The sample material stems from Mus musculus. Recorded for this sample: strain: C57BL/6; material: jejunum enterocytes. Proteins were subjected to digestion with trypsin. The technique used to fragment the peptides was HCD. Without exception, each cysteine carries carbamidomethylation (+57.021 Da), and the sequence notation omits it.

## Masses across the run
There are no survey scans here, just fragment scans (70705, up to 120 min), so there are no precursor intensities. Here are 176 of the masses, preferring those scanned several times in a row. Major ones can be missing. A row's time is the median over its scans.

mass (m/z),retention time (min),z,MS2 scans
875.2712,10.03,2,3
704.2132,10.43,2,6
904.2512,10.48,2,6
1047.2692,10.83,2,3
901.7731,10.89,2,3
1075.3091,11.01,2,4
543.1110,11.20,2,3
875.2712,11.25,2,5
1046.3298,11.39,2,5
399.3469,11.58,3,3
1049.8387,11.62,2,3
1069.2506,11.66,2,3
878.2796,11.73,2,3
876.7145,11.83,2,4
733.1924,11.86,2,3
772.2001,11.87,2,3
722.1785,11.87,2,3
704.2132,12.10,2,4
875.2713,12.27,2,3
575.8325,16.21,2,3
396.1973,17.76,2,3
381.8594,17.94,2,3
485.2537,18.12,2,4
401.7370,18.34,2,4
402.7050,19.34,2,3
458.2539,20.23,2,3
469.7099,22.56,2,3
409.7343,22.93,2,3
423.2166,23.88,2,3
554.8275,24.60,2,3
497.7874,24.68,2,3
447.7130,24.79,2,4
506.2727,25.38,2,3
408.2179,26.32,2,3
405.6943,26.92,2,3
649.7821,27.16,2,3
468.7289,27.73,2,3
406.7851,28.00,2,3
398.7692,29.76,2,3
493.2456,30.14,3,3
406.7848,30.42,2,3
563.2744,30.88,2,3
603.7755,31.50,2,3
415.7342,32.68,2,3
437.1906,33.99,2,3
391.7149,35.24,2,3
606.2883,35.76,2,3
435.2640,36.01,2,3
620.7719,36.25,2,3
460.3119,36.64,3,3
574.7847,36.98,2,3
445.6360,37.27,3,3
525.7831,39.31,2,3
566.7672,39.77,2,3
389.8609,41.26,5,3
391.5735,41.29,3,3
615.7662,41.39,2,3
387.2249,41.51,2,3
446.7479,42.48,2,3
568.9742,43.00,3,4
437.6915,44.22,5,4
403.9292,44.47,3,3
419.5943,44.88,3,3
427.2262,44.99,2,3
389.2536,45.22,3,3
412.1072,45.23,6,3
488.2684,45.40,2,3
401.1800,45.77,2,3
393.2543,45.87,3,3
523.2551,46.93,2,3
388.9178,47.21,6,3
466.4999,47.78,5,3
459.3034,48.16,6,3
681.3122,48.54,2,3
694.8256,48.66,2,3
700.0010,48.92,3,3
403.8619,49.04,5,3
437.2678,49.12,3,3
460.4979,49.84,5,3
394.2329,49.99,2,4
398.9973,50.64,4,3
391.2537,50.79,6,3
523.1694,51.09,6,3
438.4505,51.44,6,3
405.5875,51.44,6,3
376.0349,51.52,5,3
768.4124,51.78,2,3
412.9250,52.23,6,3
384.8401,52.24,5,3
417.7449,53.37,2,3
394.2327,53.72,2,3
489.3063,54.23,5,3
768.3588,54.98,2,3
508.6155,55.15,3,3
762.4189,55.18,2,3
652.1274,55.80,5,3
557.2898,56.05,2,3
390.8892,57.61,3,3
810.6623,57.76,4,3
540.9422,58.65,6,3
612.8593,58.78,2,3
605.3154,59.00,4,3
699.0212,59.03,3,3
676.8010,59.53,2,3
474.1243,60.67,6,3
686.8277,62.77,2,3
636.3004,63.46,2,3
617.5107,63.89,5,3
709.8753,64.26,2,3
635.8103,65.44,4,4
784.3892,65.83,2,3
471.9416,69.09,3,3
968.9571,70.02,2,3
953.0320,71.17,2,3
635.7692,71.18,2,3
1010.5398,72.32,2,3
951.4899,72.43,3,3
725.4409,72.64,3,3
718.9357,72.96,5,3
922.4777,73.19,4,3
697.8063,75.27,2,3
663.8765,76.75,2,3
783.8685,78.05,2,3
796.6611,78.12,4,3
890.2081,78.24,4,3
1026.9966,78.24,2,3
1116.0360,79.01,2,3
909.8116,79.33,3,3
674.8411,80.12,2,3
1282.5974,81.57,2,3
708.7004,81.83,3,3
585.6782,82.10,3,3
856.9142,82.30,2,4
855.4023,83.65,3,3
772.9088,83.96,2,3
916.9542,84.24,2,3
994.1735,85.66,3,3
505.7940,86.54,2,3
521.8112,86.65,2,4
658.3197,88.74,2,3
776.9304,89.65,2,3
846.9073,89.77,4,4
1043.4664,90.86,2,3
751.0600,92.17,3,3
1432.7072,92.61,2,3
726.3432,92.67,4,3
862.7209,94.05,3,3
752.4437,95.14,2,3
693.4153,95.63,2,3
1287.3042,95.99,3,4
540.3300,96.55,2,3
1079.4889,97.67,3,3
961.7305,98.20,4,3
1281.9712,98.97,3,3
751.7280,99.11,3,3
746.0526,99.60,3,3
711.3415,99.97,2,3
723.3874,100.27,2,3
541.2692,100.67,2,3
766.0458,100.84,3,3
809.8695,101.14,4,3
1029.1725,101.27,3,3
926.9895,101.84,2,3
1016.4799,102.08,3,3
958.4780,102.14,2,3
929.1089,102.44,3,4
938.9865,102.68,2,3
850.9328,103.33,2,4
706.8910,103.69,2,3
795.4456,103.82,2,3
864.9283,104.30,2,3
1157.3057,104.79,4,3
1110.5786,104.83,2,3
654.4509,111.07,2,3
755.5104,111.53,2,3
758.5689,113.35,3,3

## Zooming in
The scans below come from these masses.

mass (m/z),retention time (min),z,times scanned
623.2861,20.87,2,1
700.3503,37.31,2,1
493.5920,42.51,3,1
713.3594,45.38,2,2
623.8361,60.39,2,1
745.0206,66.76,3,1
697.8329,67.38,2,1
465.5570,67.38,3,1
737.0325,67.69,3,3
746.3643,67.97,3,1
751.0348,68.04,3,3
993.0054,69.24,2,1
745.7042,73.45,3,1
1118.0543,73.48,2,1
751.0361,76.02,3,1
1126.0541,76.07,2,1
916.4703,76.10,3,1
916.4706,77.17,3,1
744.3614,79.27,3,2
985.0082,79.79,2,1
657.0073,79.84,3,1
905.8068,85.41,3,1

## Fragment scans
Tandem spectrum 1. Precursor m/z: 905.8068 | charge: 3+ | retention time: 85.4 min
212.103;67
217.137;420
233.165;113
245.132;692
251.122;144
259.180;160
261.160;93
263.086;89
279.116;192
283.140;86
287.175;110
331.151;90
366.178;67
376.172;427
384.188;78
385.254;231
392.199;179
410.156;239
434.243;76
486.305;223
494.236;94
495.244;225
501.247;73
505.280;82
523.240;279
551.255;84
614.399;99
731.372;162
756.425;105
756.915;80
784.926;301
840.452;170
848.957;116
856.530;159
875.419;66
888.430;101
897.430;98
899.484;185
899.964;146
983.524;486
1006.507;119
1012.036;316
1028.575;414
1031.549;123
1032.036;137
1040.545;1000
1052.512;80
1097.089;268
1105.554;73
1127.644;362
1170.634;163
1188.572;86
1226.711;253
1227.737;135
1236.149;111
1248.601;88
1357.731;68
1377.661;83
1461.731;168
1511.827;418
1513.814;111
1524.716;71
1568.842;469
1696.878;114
Match: IMMFIGGPATQGPGMVVGDELKTPIR
P(correct): 0.99
Assigned peaks: 212.10 [internal GGP] | 217.14 [a2] | 233.17 [internal FI-CO] | 245.13 [b2] | 251.12 [internal MF-CO] | 261.16 [internal FI] | 263.09 [internal MM] | 279.12 [internal MF] | 283.14 [internal QGP] | 376.17 [b3] | 384.19 [internal TQGP] | 385.25 [y3] | 392.20 [internal MFI] | 410.16 [internal MMF] | 486.31 [y4] | 495.24 [a4] | 523.24 [b4] | 614.40 [y5] | 756.43 [y14^2] | 784.93 [y15^2] | 840.45 [y16-NH3^2] | 848.96 [y16^2] | 856.53 [y7] | 899.48 [y17^2] | 983.52 [y19^2] | 1012.04 [y20^2] | 1028.58 [y9] | 1031.55 [y21-H2O^2] | 1032.04 [y21-NH3^2] | 1040.55 [y21^2] | 1097.09 [y22^2] | 1127.64 [y10] | 1170.63 [y23^2] | 1226.71 [y11] | 1236.15 [y24^2] | 1511.83 [y14] | 1568.84 [y15]

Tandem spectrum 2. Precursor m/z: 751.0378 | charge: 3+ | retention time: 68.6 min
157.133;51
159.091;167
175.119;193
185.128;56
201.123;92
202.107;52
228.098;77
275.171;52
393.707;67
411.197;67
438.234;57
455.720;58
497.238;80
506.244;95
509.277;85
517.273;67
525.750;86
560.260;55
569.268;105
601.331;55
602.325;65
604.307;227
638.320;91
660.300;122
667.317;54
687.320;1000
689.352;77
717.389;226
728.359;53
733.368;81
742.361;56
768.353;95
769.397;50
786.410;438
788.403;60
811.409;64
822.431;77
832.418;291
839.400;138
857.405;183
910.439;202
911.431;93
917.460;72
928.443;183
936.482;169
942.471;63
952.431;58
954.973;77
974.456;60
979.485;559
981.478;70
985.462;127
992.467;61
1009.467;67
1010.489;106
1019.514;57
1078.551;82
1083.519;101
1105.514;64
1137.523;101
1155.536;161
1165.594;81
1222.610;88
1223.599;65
Match: [+42.0106]-RGTGGVDTAATGSVFDISNLDR
P(correct): 0.80
Assigned peaks: 175.12 [y1] | 201.12 [internal IS] | 455.72 [b10-H2O^2] | 506.24 [b11-H2O^2] | 517.27 [y4] | 604.31 [y5] | 667.32 [b7-H2O] | 717.39 [y6] | 733.37 [y14^2] | 768.35 [b8-H2O] | 832.42 [y7] | 839.40 [b9-H2O] | 857.41 [b9] | 910.44 [b10-H2O] | 911.43 [b10-NH3] | 928.44 [b10] | 979.49 [y8] | 981.48 [b20^2] | 1078.55 [y9] | 1155.54 [b13-H2O] | 1165.59 [y10] | 1222.61 [y11]

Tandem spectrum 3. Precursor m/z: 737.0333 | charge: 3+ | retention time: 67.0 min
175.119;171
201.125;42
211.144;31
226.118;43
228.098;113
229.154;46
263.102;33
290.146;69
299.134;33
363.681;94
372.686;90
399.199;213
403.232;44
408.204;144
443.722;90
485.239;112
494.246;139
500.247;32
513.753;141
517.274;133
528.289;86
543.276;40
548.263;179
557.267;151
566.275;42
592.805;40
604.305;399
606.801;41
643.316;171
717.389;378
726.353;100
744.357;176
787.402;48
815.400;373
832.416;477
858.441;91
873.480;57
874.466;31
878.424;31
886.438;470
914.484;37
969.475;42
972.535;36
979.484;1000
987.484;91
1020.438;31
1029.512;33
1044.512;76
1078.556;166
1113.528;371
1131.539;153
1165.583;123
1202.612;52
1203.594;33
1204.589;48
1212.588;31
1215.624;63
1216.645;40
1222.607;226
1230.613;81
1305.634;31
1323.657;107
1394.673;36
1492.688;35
Match: RGTGGVDTAATGSVFDISNLDR
P(correct): 0.99
Assigned peaks: 175.12 [y1] | 201.13 [internal IS] | 263.10 [internal FD] | 290.15 [y2] | 363.68 [b8-H2O^2] | 372.69 [b8^2] | 399.20 [b9-H2O^2] | 403.23 [y3] | 408.20 [b9^2] | 443.72 [b10^2] | 485.24 [b11-H2O^2] | 494.25 [b11^2] | 500.25 [y4-NH3] | 513.75 [b12-H2O^2] | 517.27 [y4] | 528.29 [b6] | 557.27 [b13-H2O^2] | 566.28 [b13^2] | 604.31 [y5] | 606.80 [b14-H2O^2] | 643.32 [b7] | 717.39 [y6] | 726.35 [b8-H2O] | 744.36 [b8] | 787.40 [a9] | 815.40 [b9] | 832.42 [y7] | 858.44 [a10] | 886.44 [b10] | 969.48 [b11-H2O] | 979.48 [y8] | 987.48 [b11] | 1044.51 [b12] | 1078.56 [y9] | 1113.53 [b13-H2O] | 1131.54 [b13] | 1165.58 [y10] | 1202.61 [a14] | 1204.59 [y11-H2O] | 1212.59 [b14-H2O] | 1222.61 [y11] | 1230.61 [b14] | 1305.63 [y12-H2O] | 1323.66 [y12]

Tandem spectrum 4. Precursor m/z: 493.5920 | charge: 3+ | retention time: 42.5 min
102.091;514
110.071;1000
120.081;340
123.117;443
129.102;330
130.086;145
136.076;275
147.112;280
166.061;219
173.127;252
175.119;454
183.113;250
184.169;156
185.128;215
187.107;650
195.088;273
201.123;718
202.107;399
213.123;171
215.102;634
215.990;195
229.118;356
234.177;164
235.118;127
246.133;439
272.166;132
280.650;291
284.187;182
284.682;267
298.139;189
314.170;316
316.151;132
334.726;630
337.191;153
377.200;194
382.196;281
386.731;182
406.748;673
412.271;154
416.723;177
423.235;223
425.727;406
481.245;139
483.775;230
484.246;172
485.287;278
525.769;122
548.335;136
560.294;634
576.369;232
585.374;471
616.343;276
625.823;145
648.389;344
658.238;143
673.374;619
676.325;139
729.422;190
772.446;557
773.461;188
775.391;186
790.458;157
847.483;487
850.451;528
Match: LDSLAEPHGLSSPR
P(correct): 0.99
Assigned peaks: 110.07 [immonium H] | 175.12 [y1] | 201.12 [a2] | 229.12 [b2] | 272.17 [y2] | 298.14 [b3-H2O] | 316.15 [b3] | 377.20 [y7^2] | 416.72 [y8-H2O^2] | 425.73 [y8^2] | 481.25 [y9-H2O^2] | 525.77 [y10^2] | 616.34 [y6] | 625.82 [y12^2] | 850.45 [y8]
Further peaks fit a co-eluting peptide: DVVLHTFR [z=2] - 215.10 [b2] | 314.17 [b3] | 423.24 [y3] | 560.29 [y4] | 673.37 [y5] | 772.45 [y6]

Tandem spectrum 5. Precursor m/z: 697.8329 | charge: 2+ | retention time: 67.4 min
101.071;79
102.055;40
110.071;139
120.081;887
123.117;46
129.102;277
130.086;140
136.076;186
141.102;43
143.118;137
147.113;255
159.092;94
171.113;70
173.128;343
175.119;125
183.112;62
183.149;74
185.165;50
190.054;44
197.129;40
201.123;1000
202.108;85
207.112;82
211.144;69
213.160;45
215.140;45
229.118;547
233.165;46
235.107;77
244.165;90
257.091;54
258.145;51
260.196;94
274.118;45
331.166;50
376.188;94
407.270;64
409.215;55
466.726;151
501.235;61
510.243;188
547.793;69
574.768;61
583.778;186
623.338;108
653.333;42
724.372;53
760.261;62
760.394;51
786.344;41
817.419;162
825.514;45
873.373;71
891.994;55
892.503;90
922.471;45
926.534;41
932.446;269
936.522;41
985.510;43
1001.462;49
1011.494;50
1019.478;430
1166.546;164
Match: DLFSDGHSEFLK
P(correct): 0.99
Assigned peaks: 102.06 [immonium E] | 110.07 [immonium H] | 120.08 [immonium F] | 129.10 [y1-H2O] | 130.09 [y1-NH3] | 147.11 [y1] | 201.12 [a2] | 207.11 [internal FS-CO] | 229.12 [b2] | 235.11 [internal FS] | 260.20 [y2] | 376.19 [b3] | 409.22 [y7^2] | 466.73 [y8^2] | 501.24 [y9-H2O^2] | 510.24 [y9^2] | 574.77 [y10-H2O^2] | 583.78 [y10^2] | 623.34 [y5] | 760.39 [y6] | 817.42 [y7] | 932.45 [y8] | 1001.46 [y9-H2O] | 1019.48 [y9] | 1166.55 [y10]

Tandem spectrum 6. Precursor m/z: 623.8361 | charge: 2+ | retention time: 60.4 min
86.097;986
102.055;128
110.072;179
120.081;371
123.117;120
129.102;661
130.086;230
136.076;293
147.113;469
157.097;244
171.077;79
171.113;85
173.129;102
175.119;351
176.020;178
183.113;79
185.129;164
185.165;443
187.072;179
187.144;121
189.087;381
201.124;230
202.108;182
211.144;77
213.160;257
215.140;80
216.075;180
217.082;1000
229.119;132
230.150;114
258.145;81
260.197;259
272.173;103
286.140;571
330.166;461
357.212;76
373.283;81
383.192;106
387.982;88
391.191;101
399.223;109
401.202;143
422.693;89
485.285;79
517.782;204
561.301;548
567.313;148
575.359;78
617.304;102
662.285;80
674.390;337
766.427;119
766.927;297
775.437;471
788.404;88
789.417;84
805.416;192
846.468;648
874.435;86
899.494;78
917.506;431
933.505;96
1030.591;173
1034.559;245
Match: SELAATLGLSER
P(correct): 0.99
Assigned peaks: 86.10 [immonium L/I] | 102.06 [immonium E] | 171.11 [internal LG] | 173.13 [internal LS-CO] | 175.12 [y1] | 183.11 [internal LS-H2O] | 185.13 [internal LA] | 187.14 [internal TL-CO] | 189.09 [a2] | 201.12 [internal LS] | 215.14 [internal TL] | 217.08 [b2] | 258.15 [internal GLS] | 330.17 [b3] | 357.21 [internal LAAT] | 383.19 [b4-H2O] | 391.19 [y3] | 401.20 [b4] | 561.30 [y5] | 775.44 [y7] | 846.47 [y8] | 899.49 [y9-H2O] | 917.51 [y9] | 1030.59 [y10]

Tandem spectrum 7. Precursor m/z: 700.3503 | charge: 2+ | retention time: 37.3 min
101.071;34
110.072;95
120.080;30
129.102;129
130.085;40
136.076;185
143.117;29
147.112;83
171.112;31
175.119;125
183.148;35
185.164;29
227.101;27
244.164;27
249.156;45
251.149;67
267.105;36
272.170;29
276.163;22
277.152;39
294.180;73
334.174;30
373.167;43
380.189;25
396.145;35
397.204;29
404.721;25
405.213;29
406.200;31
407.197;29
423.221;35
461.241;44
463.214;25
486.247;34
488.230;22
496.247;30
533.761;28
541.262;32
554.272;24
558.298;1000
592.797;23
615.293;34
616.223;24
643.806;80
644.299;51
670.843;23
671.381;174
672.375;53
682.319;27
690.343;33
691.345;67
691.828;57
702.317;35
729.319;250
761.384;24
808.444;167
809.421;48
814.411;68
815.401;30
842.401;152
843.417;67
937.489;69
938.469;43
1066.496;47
Match: LGYEEHIPGQTR
P(correct): 0.99
Assigned peaks: 101.07 [immonium Q] | 110.07 [immonium H] | 136.08 [immonium Y] | 143.12 [a2] | 171.11 [b2] | 175.12 [y1] | 251.15 [internal HI] | 267.11 [internal EH] | 276.16 [y2] | 334.17 [b3] | 380.19 [internal EHI] | 404.72 [y7^2] | 461.24 [y4] | 463.21 [b4] | 533.76 [y9^2] | 541.26 [y5-NH3] | 558.30 [y5] | 615.29 [y10^2] | 643.81 [y11^2] | 671.38 [y6] | 691.35 [precursor-H2O^2] | 691.83 [precursor-NH3^2] | 729.32 [b6] | 808.44 [y7] | 842.40 [b7] | 937.49 [y8]

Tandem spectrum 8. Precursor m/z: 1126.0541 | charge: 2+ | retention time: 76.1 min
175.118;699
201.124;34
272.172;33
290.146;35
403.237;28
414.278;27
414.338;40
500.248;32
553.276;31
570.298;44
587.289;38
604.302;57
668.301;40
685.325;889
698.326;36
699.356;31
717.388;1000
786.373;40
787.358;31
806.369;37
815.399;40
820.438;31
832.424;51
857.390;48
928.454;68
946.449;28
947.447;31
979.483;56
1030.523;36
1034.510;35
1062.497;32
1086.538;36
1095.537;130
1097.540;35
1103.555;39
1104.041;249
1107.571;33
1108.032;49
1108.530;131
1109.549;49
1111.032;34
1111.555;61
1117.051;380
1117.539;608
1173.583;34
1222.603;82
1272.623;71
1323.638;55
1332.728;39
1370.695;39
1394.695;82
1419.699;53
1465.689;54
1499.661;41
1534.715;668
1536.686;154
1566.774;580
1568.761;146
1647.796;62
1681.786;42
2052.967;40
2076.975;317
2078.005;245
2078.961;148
Compared with scan 3, this peptide measures about 42.02 Da heavier. Shared peaks include that scan's y2, y3, y5, y6, y7, y8, y11 and y12. Moved by the same mass: that scan's b6 to 570.30, b7 to 685.33, b8 to 786.37, b10 to 928.45, b12 to 1086.54.
Match: [+42.0106]-RGTGGVDTAATGSVFDISNLDR
P(correct): 0.85
Assigned peaks: 175.12 [y1] | 201.12 [internal IS] | 290.15 [y2] | 403.24 [y3] | 500.25 [y4-NH3] | 553.28 [b6-NH3] | 570.30 [b6] | 587.29 [b13^2] | 604.30 [y5] | 668.30 [b7-NH3] | 685.33 [b7] | 717.39 [y6] | 786.37 [b8] | 815.40 [y7-NH3] | 832.42 [y7] | 928.45 [b10] | 979.48 [y8] | 1086.54 [b12] | 1117.05 [precursor-H2O^2] | 1117.54 [precursor-NH3^2] | 1222.60 [y11] | 1272.62 [b14] | 1323.64 [y12] | 1394.70 [y13] | 1419.70 [b15] | 1534.72 [b16] | 1566.77 [y15] | 1647.80 [b17] | 1681.79 [y16] | 2052.97 [y21] | 2076.98 [b21]

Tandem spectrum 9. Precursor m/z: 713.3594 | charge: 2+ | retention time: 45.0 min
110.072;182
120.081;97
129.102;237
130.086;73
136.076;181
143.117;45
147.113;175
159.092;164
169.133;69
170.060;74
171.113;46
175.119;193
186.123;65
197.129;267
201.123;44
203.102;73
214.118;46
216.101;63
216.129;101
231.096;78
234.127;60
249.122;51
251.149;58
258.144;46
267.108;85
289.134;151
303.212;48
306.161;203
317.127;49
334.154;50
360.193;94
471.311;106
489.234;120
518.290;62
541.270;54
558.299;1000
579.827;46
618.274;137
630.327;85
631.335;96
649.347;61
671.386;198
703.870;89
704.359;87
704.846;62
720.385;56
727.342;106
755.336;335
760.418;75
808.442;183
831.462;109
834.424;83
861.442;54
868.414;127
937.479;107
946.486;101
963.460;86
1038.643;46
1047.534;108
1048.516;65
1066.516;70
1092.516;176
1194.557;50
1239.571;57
Relative to scan 7, this peptide measures about 26.02 Da heavier. Shared peaks include scan 7's y1, y5, y6, y7 and y8. Shifted by that mass: scan 7's b2 to 197.13, b3 to 360.19, b4 to 489.23, b6 to 755.34, b7 to 868.41.
Match: [+26.0157]-LGYEEHIPGQTR
P(correct): 0.90
Assigned peaks: 110.07 [immonium H] | 136.08 [immonium Y] | 169.13 [a2] | 175.12 [y1] | 197.13 [b2] | 251.15 [internal HI] | 267.11 [internal EH] | 360.19 [b3] | 489.23 [b4] | 541.27 [y5-NH3] | 558.30 [y5] | 618.27 [b5] | 671.39 [y6] | 704.36 [precursor-H2O^2] | 704.85 [precursor-NH3^2] | 727.34 [a6] | 755.34 [b6] | 808.44 [y7] | 868.41 [b7] | 937.48 [y8] | 1048.52 [y9-H2O] | 1066.52 [y9]

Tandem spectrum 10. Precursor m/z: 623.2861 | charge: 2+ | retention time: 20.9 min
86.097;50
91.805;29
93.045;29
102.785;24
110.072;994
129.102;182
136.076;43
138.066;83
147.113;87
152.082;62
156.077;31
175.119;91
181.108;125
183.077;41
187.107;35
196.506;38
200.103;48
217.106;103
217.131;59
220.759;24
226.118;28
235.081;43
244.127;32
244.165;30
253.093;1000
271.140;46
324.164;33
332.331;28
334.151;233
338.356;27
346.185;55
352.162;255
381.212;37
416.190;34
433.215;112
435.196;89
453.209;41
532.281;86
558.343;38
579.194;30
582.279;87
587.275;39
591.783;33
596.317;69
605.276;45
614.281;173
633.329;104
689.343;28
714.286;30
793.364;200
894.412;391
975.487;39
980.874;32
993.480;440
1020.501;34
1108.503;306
Match: HDVTCTVSGGGR
P(correct): 0.99
Assigned peaks: 110.07 [immonium H] | 175.12 [y1] | 187.11 [internal VS] | 226.12 [internal VSG-H2O] | 235.08 [b2-H2O] | 244.13 [internal VSG] | 253.09 [b2] | 324.16 [a3] | 334.15 [b3-H2O] | 346.19 [y4] | 352.16 [b3] | 416.19 [y5-NH3] | 433.22 [y5] | 435.20 [b4-H2O] | 453.21 [b4] | 532.28 [y6] | 614.28 [precursor-H2O^2] | 633.33 [y7] | 714.29 [b6] | 793.36 [y8] | 894.41 [y9] | 993.48 [y10] | 1108.50 [y11]

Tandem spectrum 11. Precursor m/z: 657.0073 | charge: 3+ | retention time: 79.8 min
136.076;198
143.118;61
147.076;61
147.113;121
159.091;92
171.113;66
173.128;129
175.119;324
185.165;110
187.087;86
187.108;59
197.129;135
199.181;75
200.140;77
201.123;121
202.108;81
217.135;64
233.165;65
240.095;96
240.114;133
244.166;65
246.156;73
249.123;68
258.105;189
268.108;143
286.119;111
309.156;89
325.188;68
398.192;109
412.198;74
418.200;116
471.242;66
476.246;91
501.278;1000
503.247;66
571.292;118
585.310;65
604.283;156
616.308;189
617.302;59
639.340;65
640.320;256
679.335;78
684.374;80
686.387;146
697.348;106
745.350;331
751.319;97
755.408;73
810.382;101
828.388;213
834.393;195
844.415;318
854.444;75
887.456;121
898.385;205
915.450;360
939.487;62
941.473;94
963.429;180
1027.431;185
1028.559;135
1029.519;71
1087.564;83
Match: EQIPAGTMLLAVEDPQTR
P(correct): 0.99
Assigned peaks: 175.12 [y1] | 240.10 [b2-H2O] | 258.11 [b2] | 501.28 [y4] | 571.29 [internal PAGTML] | 616.31 [y5] | 679.34 [b7-H2O] | 697.35 [b7] | 745.35 [y6] | 810.38 [b8-H2O] | 828.39 [b8] | 844.42 [y7] | 915.45 [y8] | 941.47 [b9]

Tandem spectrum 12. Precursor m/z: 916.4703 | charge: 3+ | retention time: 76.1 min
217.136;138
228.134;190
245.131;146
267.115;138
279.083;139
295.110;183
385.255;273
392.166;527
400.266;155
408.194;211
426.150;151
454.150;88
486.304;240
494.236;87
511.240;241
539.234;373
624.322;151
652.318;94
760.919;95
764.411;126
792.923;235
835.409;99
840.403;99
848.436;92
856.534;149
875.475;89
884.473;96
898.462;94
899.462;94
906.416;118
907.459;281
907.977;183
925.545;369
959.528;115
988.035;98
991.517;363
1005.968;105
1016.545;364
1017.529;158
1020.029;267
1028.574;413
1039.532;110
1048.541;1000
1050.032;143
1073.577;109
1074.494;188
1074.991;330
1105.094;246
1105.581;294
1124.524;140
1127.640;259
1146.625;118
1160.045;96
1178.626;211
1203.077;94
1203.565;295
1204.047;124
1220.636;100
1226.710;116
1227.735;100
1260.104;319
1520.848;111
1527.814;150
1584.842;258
Against scan 1, this peptide measures about 31.99 Da heavier. Shared peaks include scan 1's b2, y3, y4, y7, y9, y10 and y11.
Match: IMM[+15.9949]FIGGPATQGPGM[+15.9949]VVGDELKTPIR
P(correct): 0.95
Assigned peaks: 217.14 [a2] | 228.13 [internal IGG] | 245.13 [b2] | 267.12 [internal M[+15.9949]F-CO] | 279.08 [internal MM[+15.9949]] | 295.11 [internal M[+15.9949]F] | 385.26 [y3] | 392.17 [b3] | 408.19 [internal M[+15.9949]FI] | 426.15 [internal MM[+15.9949]F] | 486.30 [y4] | 511.24 [a4] | 539.23 [b4] | 624.32 [a5] | 652.32 [b5] | 760.92 [y15-CH4SO^2] | 764.41 [y14^2] | 792.92 [y15^2] | 848.44 [y16-NH3^2] | 856.53 [y7] | 898.46 [y17-H2O^2] | 959.53 [y19-CH4SO^2] | 988.04 [y20-CH4SO^2] | 991.52 [y19^2] | 1016.55 [y21-CH4SO^2] | 1020.03 [y20^2] | 1028.57 [y9] | 1039.53 [y21-H2O^2] | 1048.54 [y21^2] | 1105.09 [y22^2] | 1127.64 [y10] | 1146.63 [y23-CH4SO^2] | 1178.63 [y23^2] | 1203.57 [b12-NH3] | 1226.71 [y11] | 1520.85 [y15-CH4SO] | 1527.81 [y14] | 1584.84 [y15]

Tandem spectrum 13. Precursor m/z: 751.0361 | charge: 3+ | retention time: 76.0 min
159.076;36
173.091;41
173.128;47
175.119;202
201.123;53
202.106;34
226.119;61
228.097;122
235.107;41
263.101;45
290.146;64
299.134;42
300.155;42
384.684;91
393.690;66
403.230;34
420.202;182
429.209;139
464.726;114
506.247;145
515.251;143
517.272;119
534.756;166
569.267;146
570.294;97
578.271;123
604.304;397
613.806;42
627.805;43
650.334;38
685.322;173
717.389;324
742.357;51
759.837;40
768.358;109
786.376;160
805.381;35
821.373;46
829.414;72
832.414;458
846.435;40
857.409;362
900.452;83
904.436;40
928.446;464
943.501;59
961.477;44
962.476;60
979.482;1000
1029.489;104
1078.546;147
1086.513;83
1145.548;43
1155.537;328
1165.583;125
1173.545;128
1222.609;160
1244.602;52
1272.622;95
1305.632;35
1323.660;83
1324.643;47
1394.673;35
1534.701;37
The same neutral mass as scan 8, in a different charge state and at about the same time. The peaks in common include scan 8's y3, y5, y6, y7, y8, y11, y12 and y13.
Match: [+42.0106]-RGTGGVDTAATGSVFDISNLDR
P(correct): 0.70
Assigned peaks: 159.08 [internal GT] | 173.09 [internal TA] | 173.13 [internal IS-CO] | 175.12 [y1] | 201.12 [internal IS] | 235.11 [internal FD-CO] | 263.10 [internal FD] | 290.15 [y2] | 384.68 [b8-H2O^2] | 393.69 [b8^2] | 403.23 [y3] | 420.20 [b9-H2O^2] | 429.21 [b9^2] | 464.73 [b10^2] | 506.25 [b11-H2O^2] | 515.25 [b11^2] | 517.27 [y4] | 534.76 [b12-H2O^2] | 570.29 [b6] | 578.27 [b13-H2O^2] | 604.30 [y5] | 627.81 [b14-H2O^2] | 685.32 [b7] | 717.39 [y6] | 768.36 [b8-H2O] | 786.38 [b8] | 829.41 [a9] | 832.41 [y7] | 857.41 [b9] | 900.45 [a10] | 928.45 [b10] | 961.48 [y8-H2O] | 979.48 [y8] | 1029.49 [b11] | 1078.55 [y9] | 1086.51 [b12] | 1145.55 [a13] | 1155.54 [b13-H2O] | 1165.58 [y10] | 1173.55 [b13] | 1222.61 [y11] | 1272.62 [b14] | 1305.63 [y12-H2O] | 1323.66 [y12] | 1394.67 [y13] | 1534.70 [b16]

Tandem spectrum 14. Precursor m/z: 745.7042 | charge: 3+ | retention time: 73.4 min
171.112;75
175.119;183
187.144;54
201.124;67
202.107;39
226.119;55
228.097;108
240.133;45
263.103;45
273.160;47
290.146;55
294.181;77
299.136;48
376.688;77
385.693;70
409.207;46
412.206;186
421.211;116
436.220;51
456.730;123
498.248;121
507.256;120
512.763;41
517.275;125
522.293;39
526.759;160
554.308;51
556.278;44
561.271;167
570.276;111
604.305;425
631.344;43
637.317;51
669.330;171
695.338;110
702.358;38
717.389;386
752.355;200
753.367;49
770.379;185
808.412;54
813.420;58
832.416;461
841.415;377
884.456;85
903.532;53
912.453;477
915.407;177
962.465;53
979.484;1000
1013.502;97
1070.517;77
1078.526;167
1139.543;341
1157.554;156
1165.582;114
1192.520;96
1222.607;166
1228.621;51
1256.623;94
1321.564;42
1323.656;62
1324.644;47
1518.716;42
Compared with scan 3, the neutral mass is about 26.01 Da heavier. Recurring here: scan 3's y4, y5, y6, y7, y8, y10, y11 and y12. Shifted by that mass, divided by the ion's charge: scan 3's b6 to 554.31, b7 to 669.33, b8 to 770.38, b8^2 to 385.69, b9 to 841.42.
Match: [+26.0157]-RGTGGVDTAATGSVFDISNLDR
P(correct): 0.50
Assigned peaks: 175.12 [y1] | 201.12 [internal IS] | 263.10 [internal FD] | 290.15 [y2] | 376.69 [b8-H2O^2] | 385.69 [b8^2] | 412.21 [b9-H2O^2] | 421.21 [b9^2] | 456.73 [b10^2] | 498.25 [b11-H2O^2] | 507.26 [b11^2] | 517.28 [y4] | 526.76 [b12-H2O^2] | 554.31 [b6] | 570.28 [b13-H2O^2] | 604.31 [y5] | 669.33 [b7] | 717.39 [y6] | 770.38 [b8] | 813.42 [a9] | 832.42 [y7] | 841.42 [b9] | 884.46 [a10] | 912.45 [b10] | 962.47 [y8-NH3] | 979.48 [y8] | 1013.50 [b11] | 1070.52 [b12] | 1139.54 [b13-H2O] | 1157.55 [b13] | 1165.58 [y10] | 1222.61 [y11] | 1228.62 [a14] | 1256.62 [b14] | 1323.66 [y12] | 1518.72 [b16]

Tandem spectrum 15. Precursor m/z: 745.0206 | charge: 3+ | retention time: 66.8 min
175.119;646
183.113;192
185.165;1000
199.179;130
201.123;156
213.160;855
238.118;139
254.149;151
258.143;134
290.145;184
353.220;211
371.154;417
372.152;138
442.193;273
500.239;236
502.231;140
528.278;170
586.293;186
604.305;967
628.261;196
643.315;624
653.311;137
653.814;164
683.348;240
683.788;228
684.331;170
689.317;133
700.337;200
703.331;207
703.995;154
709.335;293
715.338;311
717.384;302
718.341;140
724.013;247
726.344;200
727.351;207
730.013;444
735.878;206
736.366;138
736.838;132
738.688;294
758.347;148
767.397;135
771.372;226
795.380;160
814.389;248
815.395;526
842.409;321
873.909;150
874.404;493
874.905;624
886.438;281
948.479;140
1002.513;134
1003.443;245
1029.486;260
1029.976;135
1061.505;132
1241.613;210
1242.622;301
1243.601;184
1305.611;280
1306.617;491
Match: RGTGGVDTAATGSVFDISNLDR plus an aluminium ion in place of three protons (+23.958 Da), site not determined
P(correct): 0.40
Assigned peaks: 175.12 [y1] | 290.15 [y2] | 500.24 [y4-NH3] | 502.23 [y8^2] | 586.29 [y5-H2O] | 604.31 [y5] | 643.32 [b7] | 717.38 [y6] | 726.34 [b8-H2O] | 736.84 [y14-NH3^2] | 815.40 [b9] | 886.44 [b10] | 1003.44 [y8] | 1029.98 [b21^2]

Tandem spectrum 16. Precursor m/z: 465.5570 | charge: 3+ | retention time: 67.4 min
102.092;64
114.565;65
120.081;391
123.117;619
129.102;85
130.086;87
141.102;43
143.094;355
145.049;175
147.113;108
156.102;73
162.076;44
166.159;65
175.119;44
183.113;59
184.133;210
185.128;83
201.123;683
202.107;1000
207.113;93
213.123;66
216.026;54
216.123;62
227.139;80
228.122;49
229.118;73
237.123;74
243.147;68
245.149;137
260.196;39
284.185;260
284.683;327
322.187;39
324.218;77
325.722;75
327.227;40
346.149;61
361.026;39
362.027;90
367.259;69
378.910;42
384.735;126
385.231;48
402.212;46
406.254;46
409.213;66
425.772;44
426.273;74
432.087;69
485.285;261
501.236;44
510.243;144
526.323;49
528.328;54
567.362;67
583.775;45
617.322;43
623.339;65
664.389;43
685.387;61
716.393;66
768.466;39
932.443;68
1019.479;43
Same neutral mass as scan 5, in a different charge state and at about the same time. Recurring here: scan 5's y1, y2, y5, y7^2, y8, y9, y9^2 and y10^2.
Match: DLFSDGHSEFLK
P(correct): 0.99
Assigned peaks: 120.08 [immonium F] | 129.10 [y1-H2O] | 130.09 [y1-NH3] | 147.11 [y1] | 201.12 [a2] | 229.12 [b2] | 260.20 [y2] | 409.21 [y7^2] | 501.24 [y9-H2O^2] | 510.24 [y9^2] | 583.78 [y10^2] | 623.34 [y5] | 932.44 [y8] | 1019.48 [y9]

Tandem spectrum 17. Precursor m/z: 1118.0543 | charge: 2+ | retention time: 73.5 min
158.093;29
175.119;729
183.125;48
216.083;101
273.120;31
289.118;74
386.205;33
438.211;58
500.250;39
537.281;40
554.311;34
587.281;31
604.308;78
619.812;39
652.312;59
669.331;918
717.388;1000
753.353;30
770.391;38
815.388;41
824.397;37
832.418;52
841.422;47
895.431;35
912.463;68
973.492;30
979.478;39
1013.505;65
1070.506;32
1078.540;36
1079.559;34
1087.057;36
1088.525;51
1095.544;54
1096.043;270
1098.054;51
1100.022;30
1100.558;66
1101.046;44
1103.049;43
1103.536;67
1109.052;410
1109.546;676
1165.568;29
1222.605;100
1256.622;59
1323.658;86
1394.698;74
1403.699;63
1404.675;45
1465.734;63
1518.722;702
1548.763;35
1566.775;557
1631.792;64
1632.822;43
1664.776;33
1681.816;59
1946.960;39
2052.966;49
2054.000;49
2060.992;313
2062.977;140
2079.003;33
Against scan 3, this peptide measures about 26.02 Da heavier. Shared peaks include that scan's y5, y6, y7, y8, y9, y10, y11 and y12. Shifted by that mass: scan 3's b6 to 554.31, b7 to 669.33, b8 to 770.39, b9 to 841.42, b10 to 912.46.
Match: [+26.0157]-RGTGGVDTAATGSVFDISNLDR
P(correct): 0.90
Assigned peaks: 158.09 [y1-NH3] | 175.12 [y1] | 183.13 [b1] | 273.12 [y2-NH3] | 386.21 [y3-NH3] | 438.21 [b5-NH3] | 500.25 [y4-NH3] | 537.28 [b6-NH3] | 554.31 [b6] | 587.28 [y5-NH3] | 604.31 [y5] | 619.81 [b14-H2O^2] | 652.31 [b7-NH3] | 669.33 [b7] | 717.39 [y6] | 753.35 [b8-NH3] | 770.39 [b8] | 815.39 [y7-NH3] | 824.40 [b9-NH3] | 832.42 [y7] | 841.42 [b9] | 895.43 [b10-NH3] | 912.46 [b10] | 973.49 [b20^2] | 979.48 [y8] | 1013.51 [b11] | 1070.51 [b12] | 1078.54 [y9] | 1109.05 [precursor-H2O^2] | 1109.55 [precursor-NH3^2] | 1165.57 [y10] | 1222.61 [y11] | 1256.62 [b14] | 1323.66 [y12] | 1394.70 [y13] | 1403.70 [b15] | 1465.73 [y14] | 1518.72 [b16] | 1548.76 [y15-H2O] | 1566.78 [y15] | 1631.79 [b17] | 1664.78 [y16-NH3] | 1681.82 [y16] | 2052.97 [y21] | 2060.99 [b21]

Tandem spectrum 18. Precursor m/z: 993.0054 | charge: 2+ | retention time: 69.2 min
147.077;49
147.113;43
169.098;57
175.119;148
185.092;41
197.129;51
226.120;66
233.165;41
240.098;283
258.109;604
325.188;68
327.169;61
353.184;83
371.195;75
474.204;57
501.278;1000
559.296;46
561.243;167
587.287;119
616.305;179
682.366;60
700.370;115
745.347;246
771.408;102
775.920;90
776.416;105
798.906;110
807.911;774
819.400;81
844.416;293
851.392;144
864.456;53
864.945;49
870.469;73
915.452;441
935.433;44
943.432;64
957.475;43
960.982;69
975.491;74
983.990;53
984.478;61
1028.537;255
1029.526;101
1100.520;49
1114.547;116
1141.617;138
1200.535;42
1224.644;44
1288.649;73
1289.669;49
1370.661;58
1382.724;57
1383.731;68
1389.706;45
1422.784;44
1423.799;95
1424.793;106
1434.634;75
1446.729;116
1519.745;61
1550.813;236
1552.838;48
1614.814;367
Compared with scan 11, the neutral mass is about 16.00 Da heavier. Recurring here: scan 11's b2, y1, y4, y5, y6, y7 and y8. Shifted by that mass: scan 11's b9 to 957.48.
Match: EQIPAGTM[+15.9949]LLAVEDPQTR
P(correct): 0.99
Assigned peaks: 169.10 [internal PA] | 175.12 [y1] | 226.12 [internal PQ] | 240.10 [b2-H2O] | 258.11 [b2] | 327.17 [internal PQT] | 353.18 [b3-H2O] | 371.20 [b3] | 474.20 [internal PAGTM[+15.9949]] | 501.28 [y4] | 587.29 [internal PAGTM[+15.9949]L] | 616.31 [y5] | 745.35 [y6] | 798.91 [y15-H2O^2] | 807.91 [y15^2] | 844.42 [y7] | 864.46 [y16^2] | 915.45 [y8] | 957.48 [b9] | 983.99 [precursor-H2O^2] | 1028.54 [y9] | 1141.62 [y10] | 1288.65 [y11] | 1382.72 [y13-CH4SO] | 1383.73 [y13-CH4SO isotope] | 1389.71 [y12] | 1446.73 [y13] | 1550.81 [y15-CH4SO] | 1614.81 [y15]

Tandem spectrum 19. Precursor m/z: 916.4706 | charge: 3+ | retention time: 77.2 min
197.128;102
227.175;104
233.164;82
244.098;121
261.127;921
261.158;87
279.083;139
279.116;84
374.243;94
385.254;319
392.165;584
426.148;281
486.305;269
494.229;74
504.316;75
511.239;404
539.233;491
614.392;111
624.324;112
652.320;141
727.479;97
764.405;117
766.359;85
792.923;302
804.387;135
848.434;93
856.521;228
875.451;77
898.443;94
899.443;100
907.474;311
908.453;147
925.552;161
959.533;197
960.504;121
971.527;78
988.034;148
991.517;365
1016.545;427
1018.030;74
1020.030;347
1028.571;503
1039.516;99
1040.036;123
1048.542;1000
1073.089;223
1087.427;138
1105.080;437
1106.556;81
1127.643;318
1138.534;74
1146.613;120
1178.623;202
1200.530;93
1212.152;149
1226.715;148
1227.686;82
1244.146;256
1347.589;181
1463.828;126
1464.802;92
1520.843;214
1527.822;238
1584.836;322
The same precursor as scan 12. A modification may sit on another residue here, which would move the fragments between the two sites. Shared peaks include scan 12's y14^2, y15, y15^2, y19^2, y20^2, y21^2, y22^2 and y23^2.
Match: IM[+15.9949]MFIGGPATQGPGM[+15.9949]VVGDELKTPIR
P(correct): 0.99
Assigned peaks: 197.13 [b2-CH4SO] | 233.16 [internal FI-CO] | 261.13 [b2] | 261.16 [internal FI] | 279.08 [internal M[+15.9949]M] | 279.12 [internal MF] | 385.25 [y3] | 392.17 [b3] | 426.15 [internal M[+15.9949]MF] | 486.31 [y4] | 511.24 [a4] | 539.23 [b4] | 614.39 [y5] | 624.32 [a5] | 652.32 [b5] | 727.48 [y6] | 764.41 [y14^2] | 766.36 [b7] | 792.92 [y15^2] | 848.43 [y16-NH3^2] | 856.52 [y7] | 907.47 [y17^2] | 988.03 [y20-CH4SO^2] | 991.52 [y19^2] | 1016.55 [y21-CH4SO^2] | 1020.03 [y20^2] | 1028.57 [y9] | 1040.04 [y21-NH3^2] | 1048.54 [y21^2] | 1073.09 [y22-CH4SO^2] | 1105.08 [y22^2] | 1127.64 [y10] | 1146.61 [y23-CH4SO^2] | 1178.62 [y23^2] | 1226.72 [y11] | 1244.15 [y24^2] | 1520.84 [y15-CH4SO] | 1527.82 [y14] | 1584.84 [y15]

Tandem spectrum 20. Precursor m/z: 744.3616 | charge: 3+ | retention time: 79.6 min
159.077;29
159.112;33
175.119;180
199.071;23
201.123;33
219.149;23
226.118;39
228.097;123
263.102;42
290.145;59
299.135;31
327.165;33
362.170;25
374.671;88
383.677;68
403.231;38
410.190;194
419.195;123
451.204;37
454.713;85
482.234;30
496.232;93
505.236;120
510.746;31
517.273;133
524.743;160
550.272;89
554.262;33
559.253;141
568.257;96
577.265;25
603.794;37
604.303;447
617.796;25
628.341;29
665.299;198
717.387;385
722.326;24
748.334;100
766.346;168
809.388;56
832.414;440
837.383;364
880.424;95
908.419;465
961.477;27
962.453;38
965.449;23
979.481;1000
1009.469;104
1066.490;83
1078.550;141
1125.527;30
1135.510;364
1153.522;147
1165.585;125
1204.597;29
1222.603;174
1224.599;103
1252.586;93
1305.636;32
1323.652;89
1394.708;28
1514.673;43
Match: none found

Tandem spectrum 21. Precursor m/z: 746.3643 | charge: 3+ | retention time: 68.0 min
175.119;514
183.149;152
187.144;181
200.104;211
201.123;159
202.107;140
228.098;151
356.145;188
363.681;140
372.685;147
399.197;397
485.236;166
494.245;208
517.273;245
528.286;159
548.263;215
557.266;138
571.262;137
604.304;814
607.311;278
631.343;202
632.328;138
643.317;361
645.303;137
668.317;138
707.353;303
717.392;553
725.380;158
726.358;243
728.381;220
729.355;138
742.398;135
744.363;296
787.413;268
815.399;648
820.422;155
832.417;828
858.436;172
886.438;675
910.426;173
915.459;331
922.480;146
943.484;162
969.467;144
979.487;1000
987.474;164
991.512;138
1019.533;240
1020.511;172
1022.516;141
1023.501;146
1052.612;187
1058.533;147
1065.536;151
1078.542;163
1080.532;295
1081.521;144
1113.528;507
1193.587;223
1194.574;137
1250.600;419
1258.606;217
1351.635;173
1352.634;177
Relative to scan 3, this peptide measures about 27.99 Da heavier. Recurring here: scan 3's b11^2, y1, y4, y5, y6, y7, y8 and y9. Shifted by that mass: that scan's b14 to 1258.61, y10 to 1193.59, y11 to 1250.60, y12 to 1351.64.
Match: RGTGGVDTAATGS[+27.9949]VFDISNLDR
P(correct): 0.85
Assigned peaks: 175.12 [y1] | 201.12 [internal IS] | 363.68 [b8-H2O^2] | 372.69 [b8^2] | 399.20 [b9-H2O^2] | 485.24 [b11-H2O^2] | 494.25 [b11^2] | 517.27 [y4] | 528.29 [b6] | 571.26 [b13-H2O^2] | 604.30 [y5] | 643.32 [b7] | 717.39 [y6] | 726.36 [b8-H2O] | 744.36 [b8] | 815.40 [b9] | 832.42 [y7] | 858.44 [a10] | 886.44 [b10] | 969.47 [b11-H2O] | 979.49 [y8] | 987.47 [b11] | 1078.54 [y9] | 1193.59 [y10] | 1250.60 [y11] | 1258.61 [b14] | 1351.64 [y12] | 1352.63 [y12 isotope]

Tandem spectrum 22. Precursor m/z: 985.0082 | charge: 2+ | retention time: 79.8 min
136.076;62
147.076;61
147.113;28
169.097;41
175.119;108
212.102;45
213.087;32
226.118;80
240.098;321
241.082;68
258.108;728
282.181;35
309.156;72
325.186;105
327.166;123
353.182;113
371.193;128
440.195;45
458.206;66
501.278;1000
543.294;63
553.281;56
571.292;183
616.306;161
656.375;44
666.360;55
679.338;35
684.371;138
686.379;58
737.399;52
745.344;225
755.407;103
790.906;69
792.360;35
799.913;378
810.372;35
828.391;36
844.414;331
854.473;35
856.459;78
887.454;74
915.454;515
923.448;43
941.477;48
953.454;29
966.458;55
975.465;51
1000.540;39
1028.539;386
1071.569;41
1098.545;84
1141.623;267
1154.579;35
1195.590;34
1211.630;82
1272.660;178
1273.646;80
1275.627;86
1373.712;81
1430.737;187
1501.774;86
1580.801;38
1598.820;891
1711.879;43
Same neutral mass as scan 11, in a different charge state and at about the same time. The peaks in common include that scan's b8, b9, y1, y4, y5, y6, y7 and y8.
Match: EQIPAGTMLLAVEDPQTR
P(correct): 0.99
Assigned peaks: 169.10 [internal PA] | 175.12 [y1] | 213.09 [internal DP] | 226.12 [internal PQ] | 240.10 [b2-H2O] | 241.08 [b2-NH3] | 258.11 [b2] | 282.18 [internal IPA] | 309.16 [internal PQT-H2O] | 327.17 [internal PQT] | 353.18 [b3-H2O] | 371.19 [b3] | 458.21 [internal PAGTM] | 501.28 [y4] | 571.29 [internal PAGTML] | 616.31 [y5] | 679.34 [b7-H2O] | 745.34 [y6] | 790.91 [y15-H2O^2] | 799.91 [y15^2] | 828.39 [b8] | 844.41 [y7] | 856.46 [y16^2] | 915.45 [y8] | 941.48 [b9] | 1028.54 [y9] | 1141.62 [y10] | 1272.66 [y11] | 1373.71 [y12] | 1430.74 [y13] | 1501.77 [y14] | 1580.80 [y15-H2O] | 1598.82 [y15]

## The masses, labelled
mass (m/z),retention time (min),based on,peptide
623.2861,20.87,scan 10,HDVTCTVSGGGR
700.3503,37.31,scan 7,LGYEEHIPGQTR
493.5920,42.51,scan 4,LDSLAEPHGLSSPR
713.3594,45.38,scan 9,[+26.0157]-LGYEEHIPGQTR
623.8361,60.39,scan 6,SELAATLGLSER
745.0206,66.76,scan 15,RGTGGVDTAATGSVFDISNLDR + an aluminium ion in place of three protons (+23.958 Da) (site open) (only a guess)
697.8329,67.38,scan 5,DLFSDGHSEFLK
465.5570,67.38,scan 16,DLFSDGHSEFLK
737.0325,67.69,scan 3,RGTGGVDTAATGSVFDISNLDR
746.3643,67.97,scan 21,RGTGGVDTAATGS[+27.9949]VFDISNLDR
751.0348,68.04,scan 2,[+42.0106]-RGTGGVDTAATGSVFDISNLDR (uncertain)
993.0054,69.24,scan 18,EQIPAGTM[+15.9949]LLAVEDPQTR
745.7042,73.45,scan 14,[+26.0157]-RGTGGVDTAATGSVFDISNLDR (uncertain)
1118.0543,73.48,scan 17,[+26.0157]-RGTGGVDTAATGSVFDISNLDR
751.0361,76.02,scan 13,[+42.0106]-RGTGGVDTAATGSVFDISNLDR (uncertain)
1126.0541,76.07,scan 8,[+42.0106]-RGTGGVDTAATGSVFDISNLDR
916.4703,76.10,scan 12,IMM[+15.9949]FIGGPATQGPGM[+15.9949]VVGDELKTPIR
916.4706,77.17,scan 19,IM[+15.9949]MFIGGPATQGPGM[+15.9949]VVGDELKTPIR
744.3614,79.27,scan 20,unknown
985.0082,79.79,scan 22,EQIPAGTMLLAVEDPQTR
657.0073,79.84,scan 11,EQIPAGTMLLAVEDPQTR
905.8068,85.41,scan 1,IMMFIGGPATQGPGMVVGDELKTPIR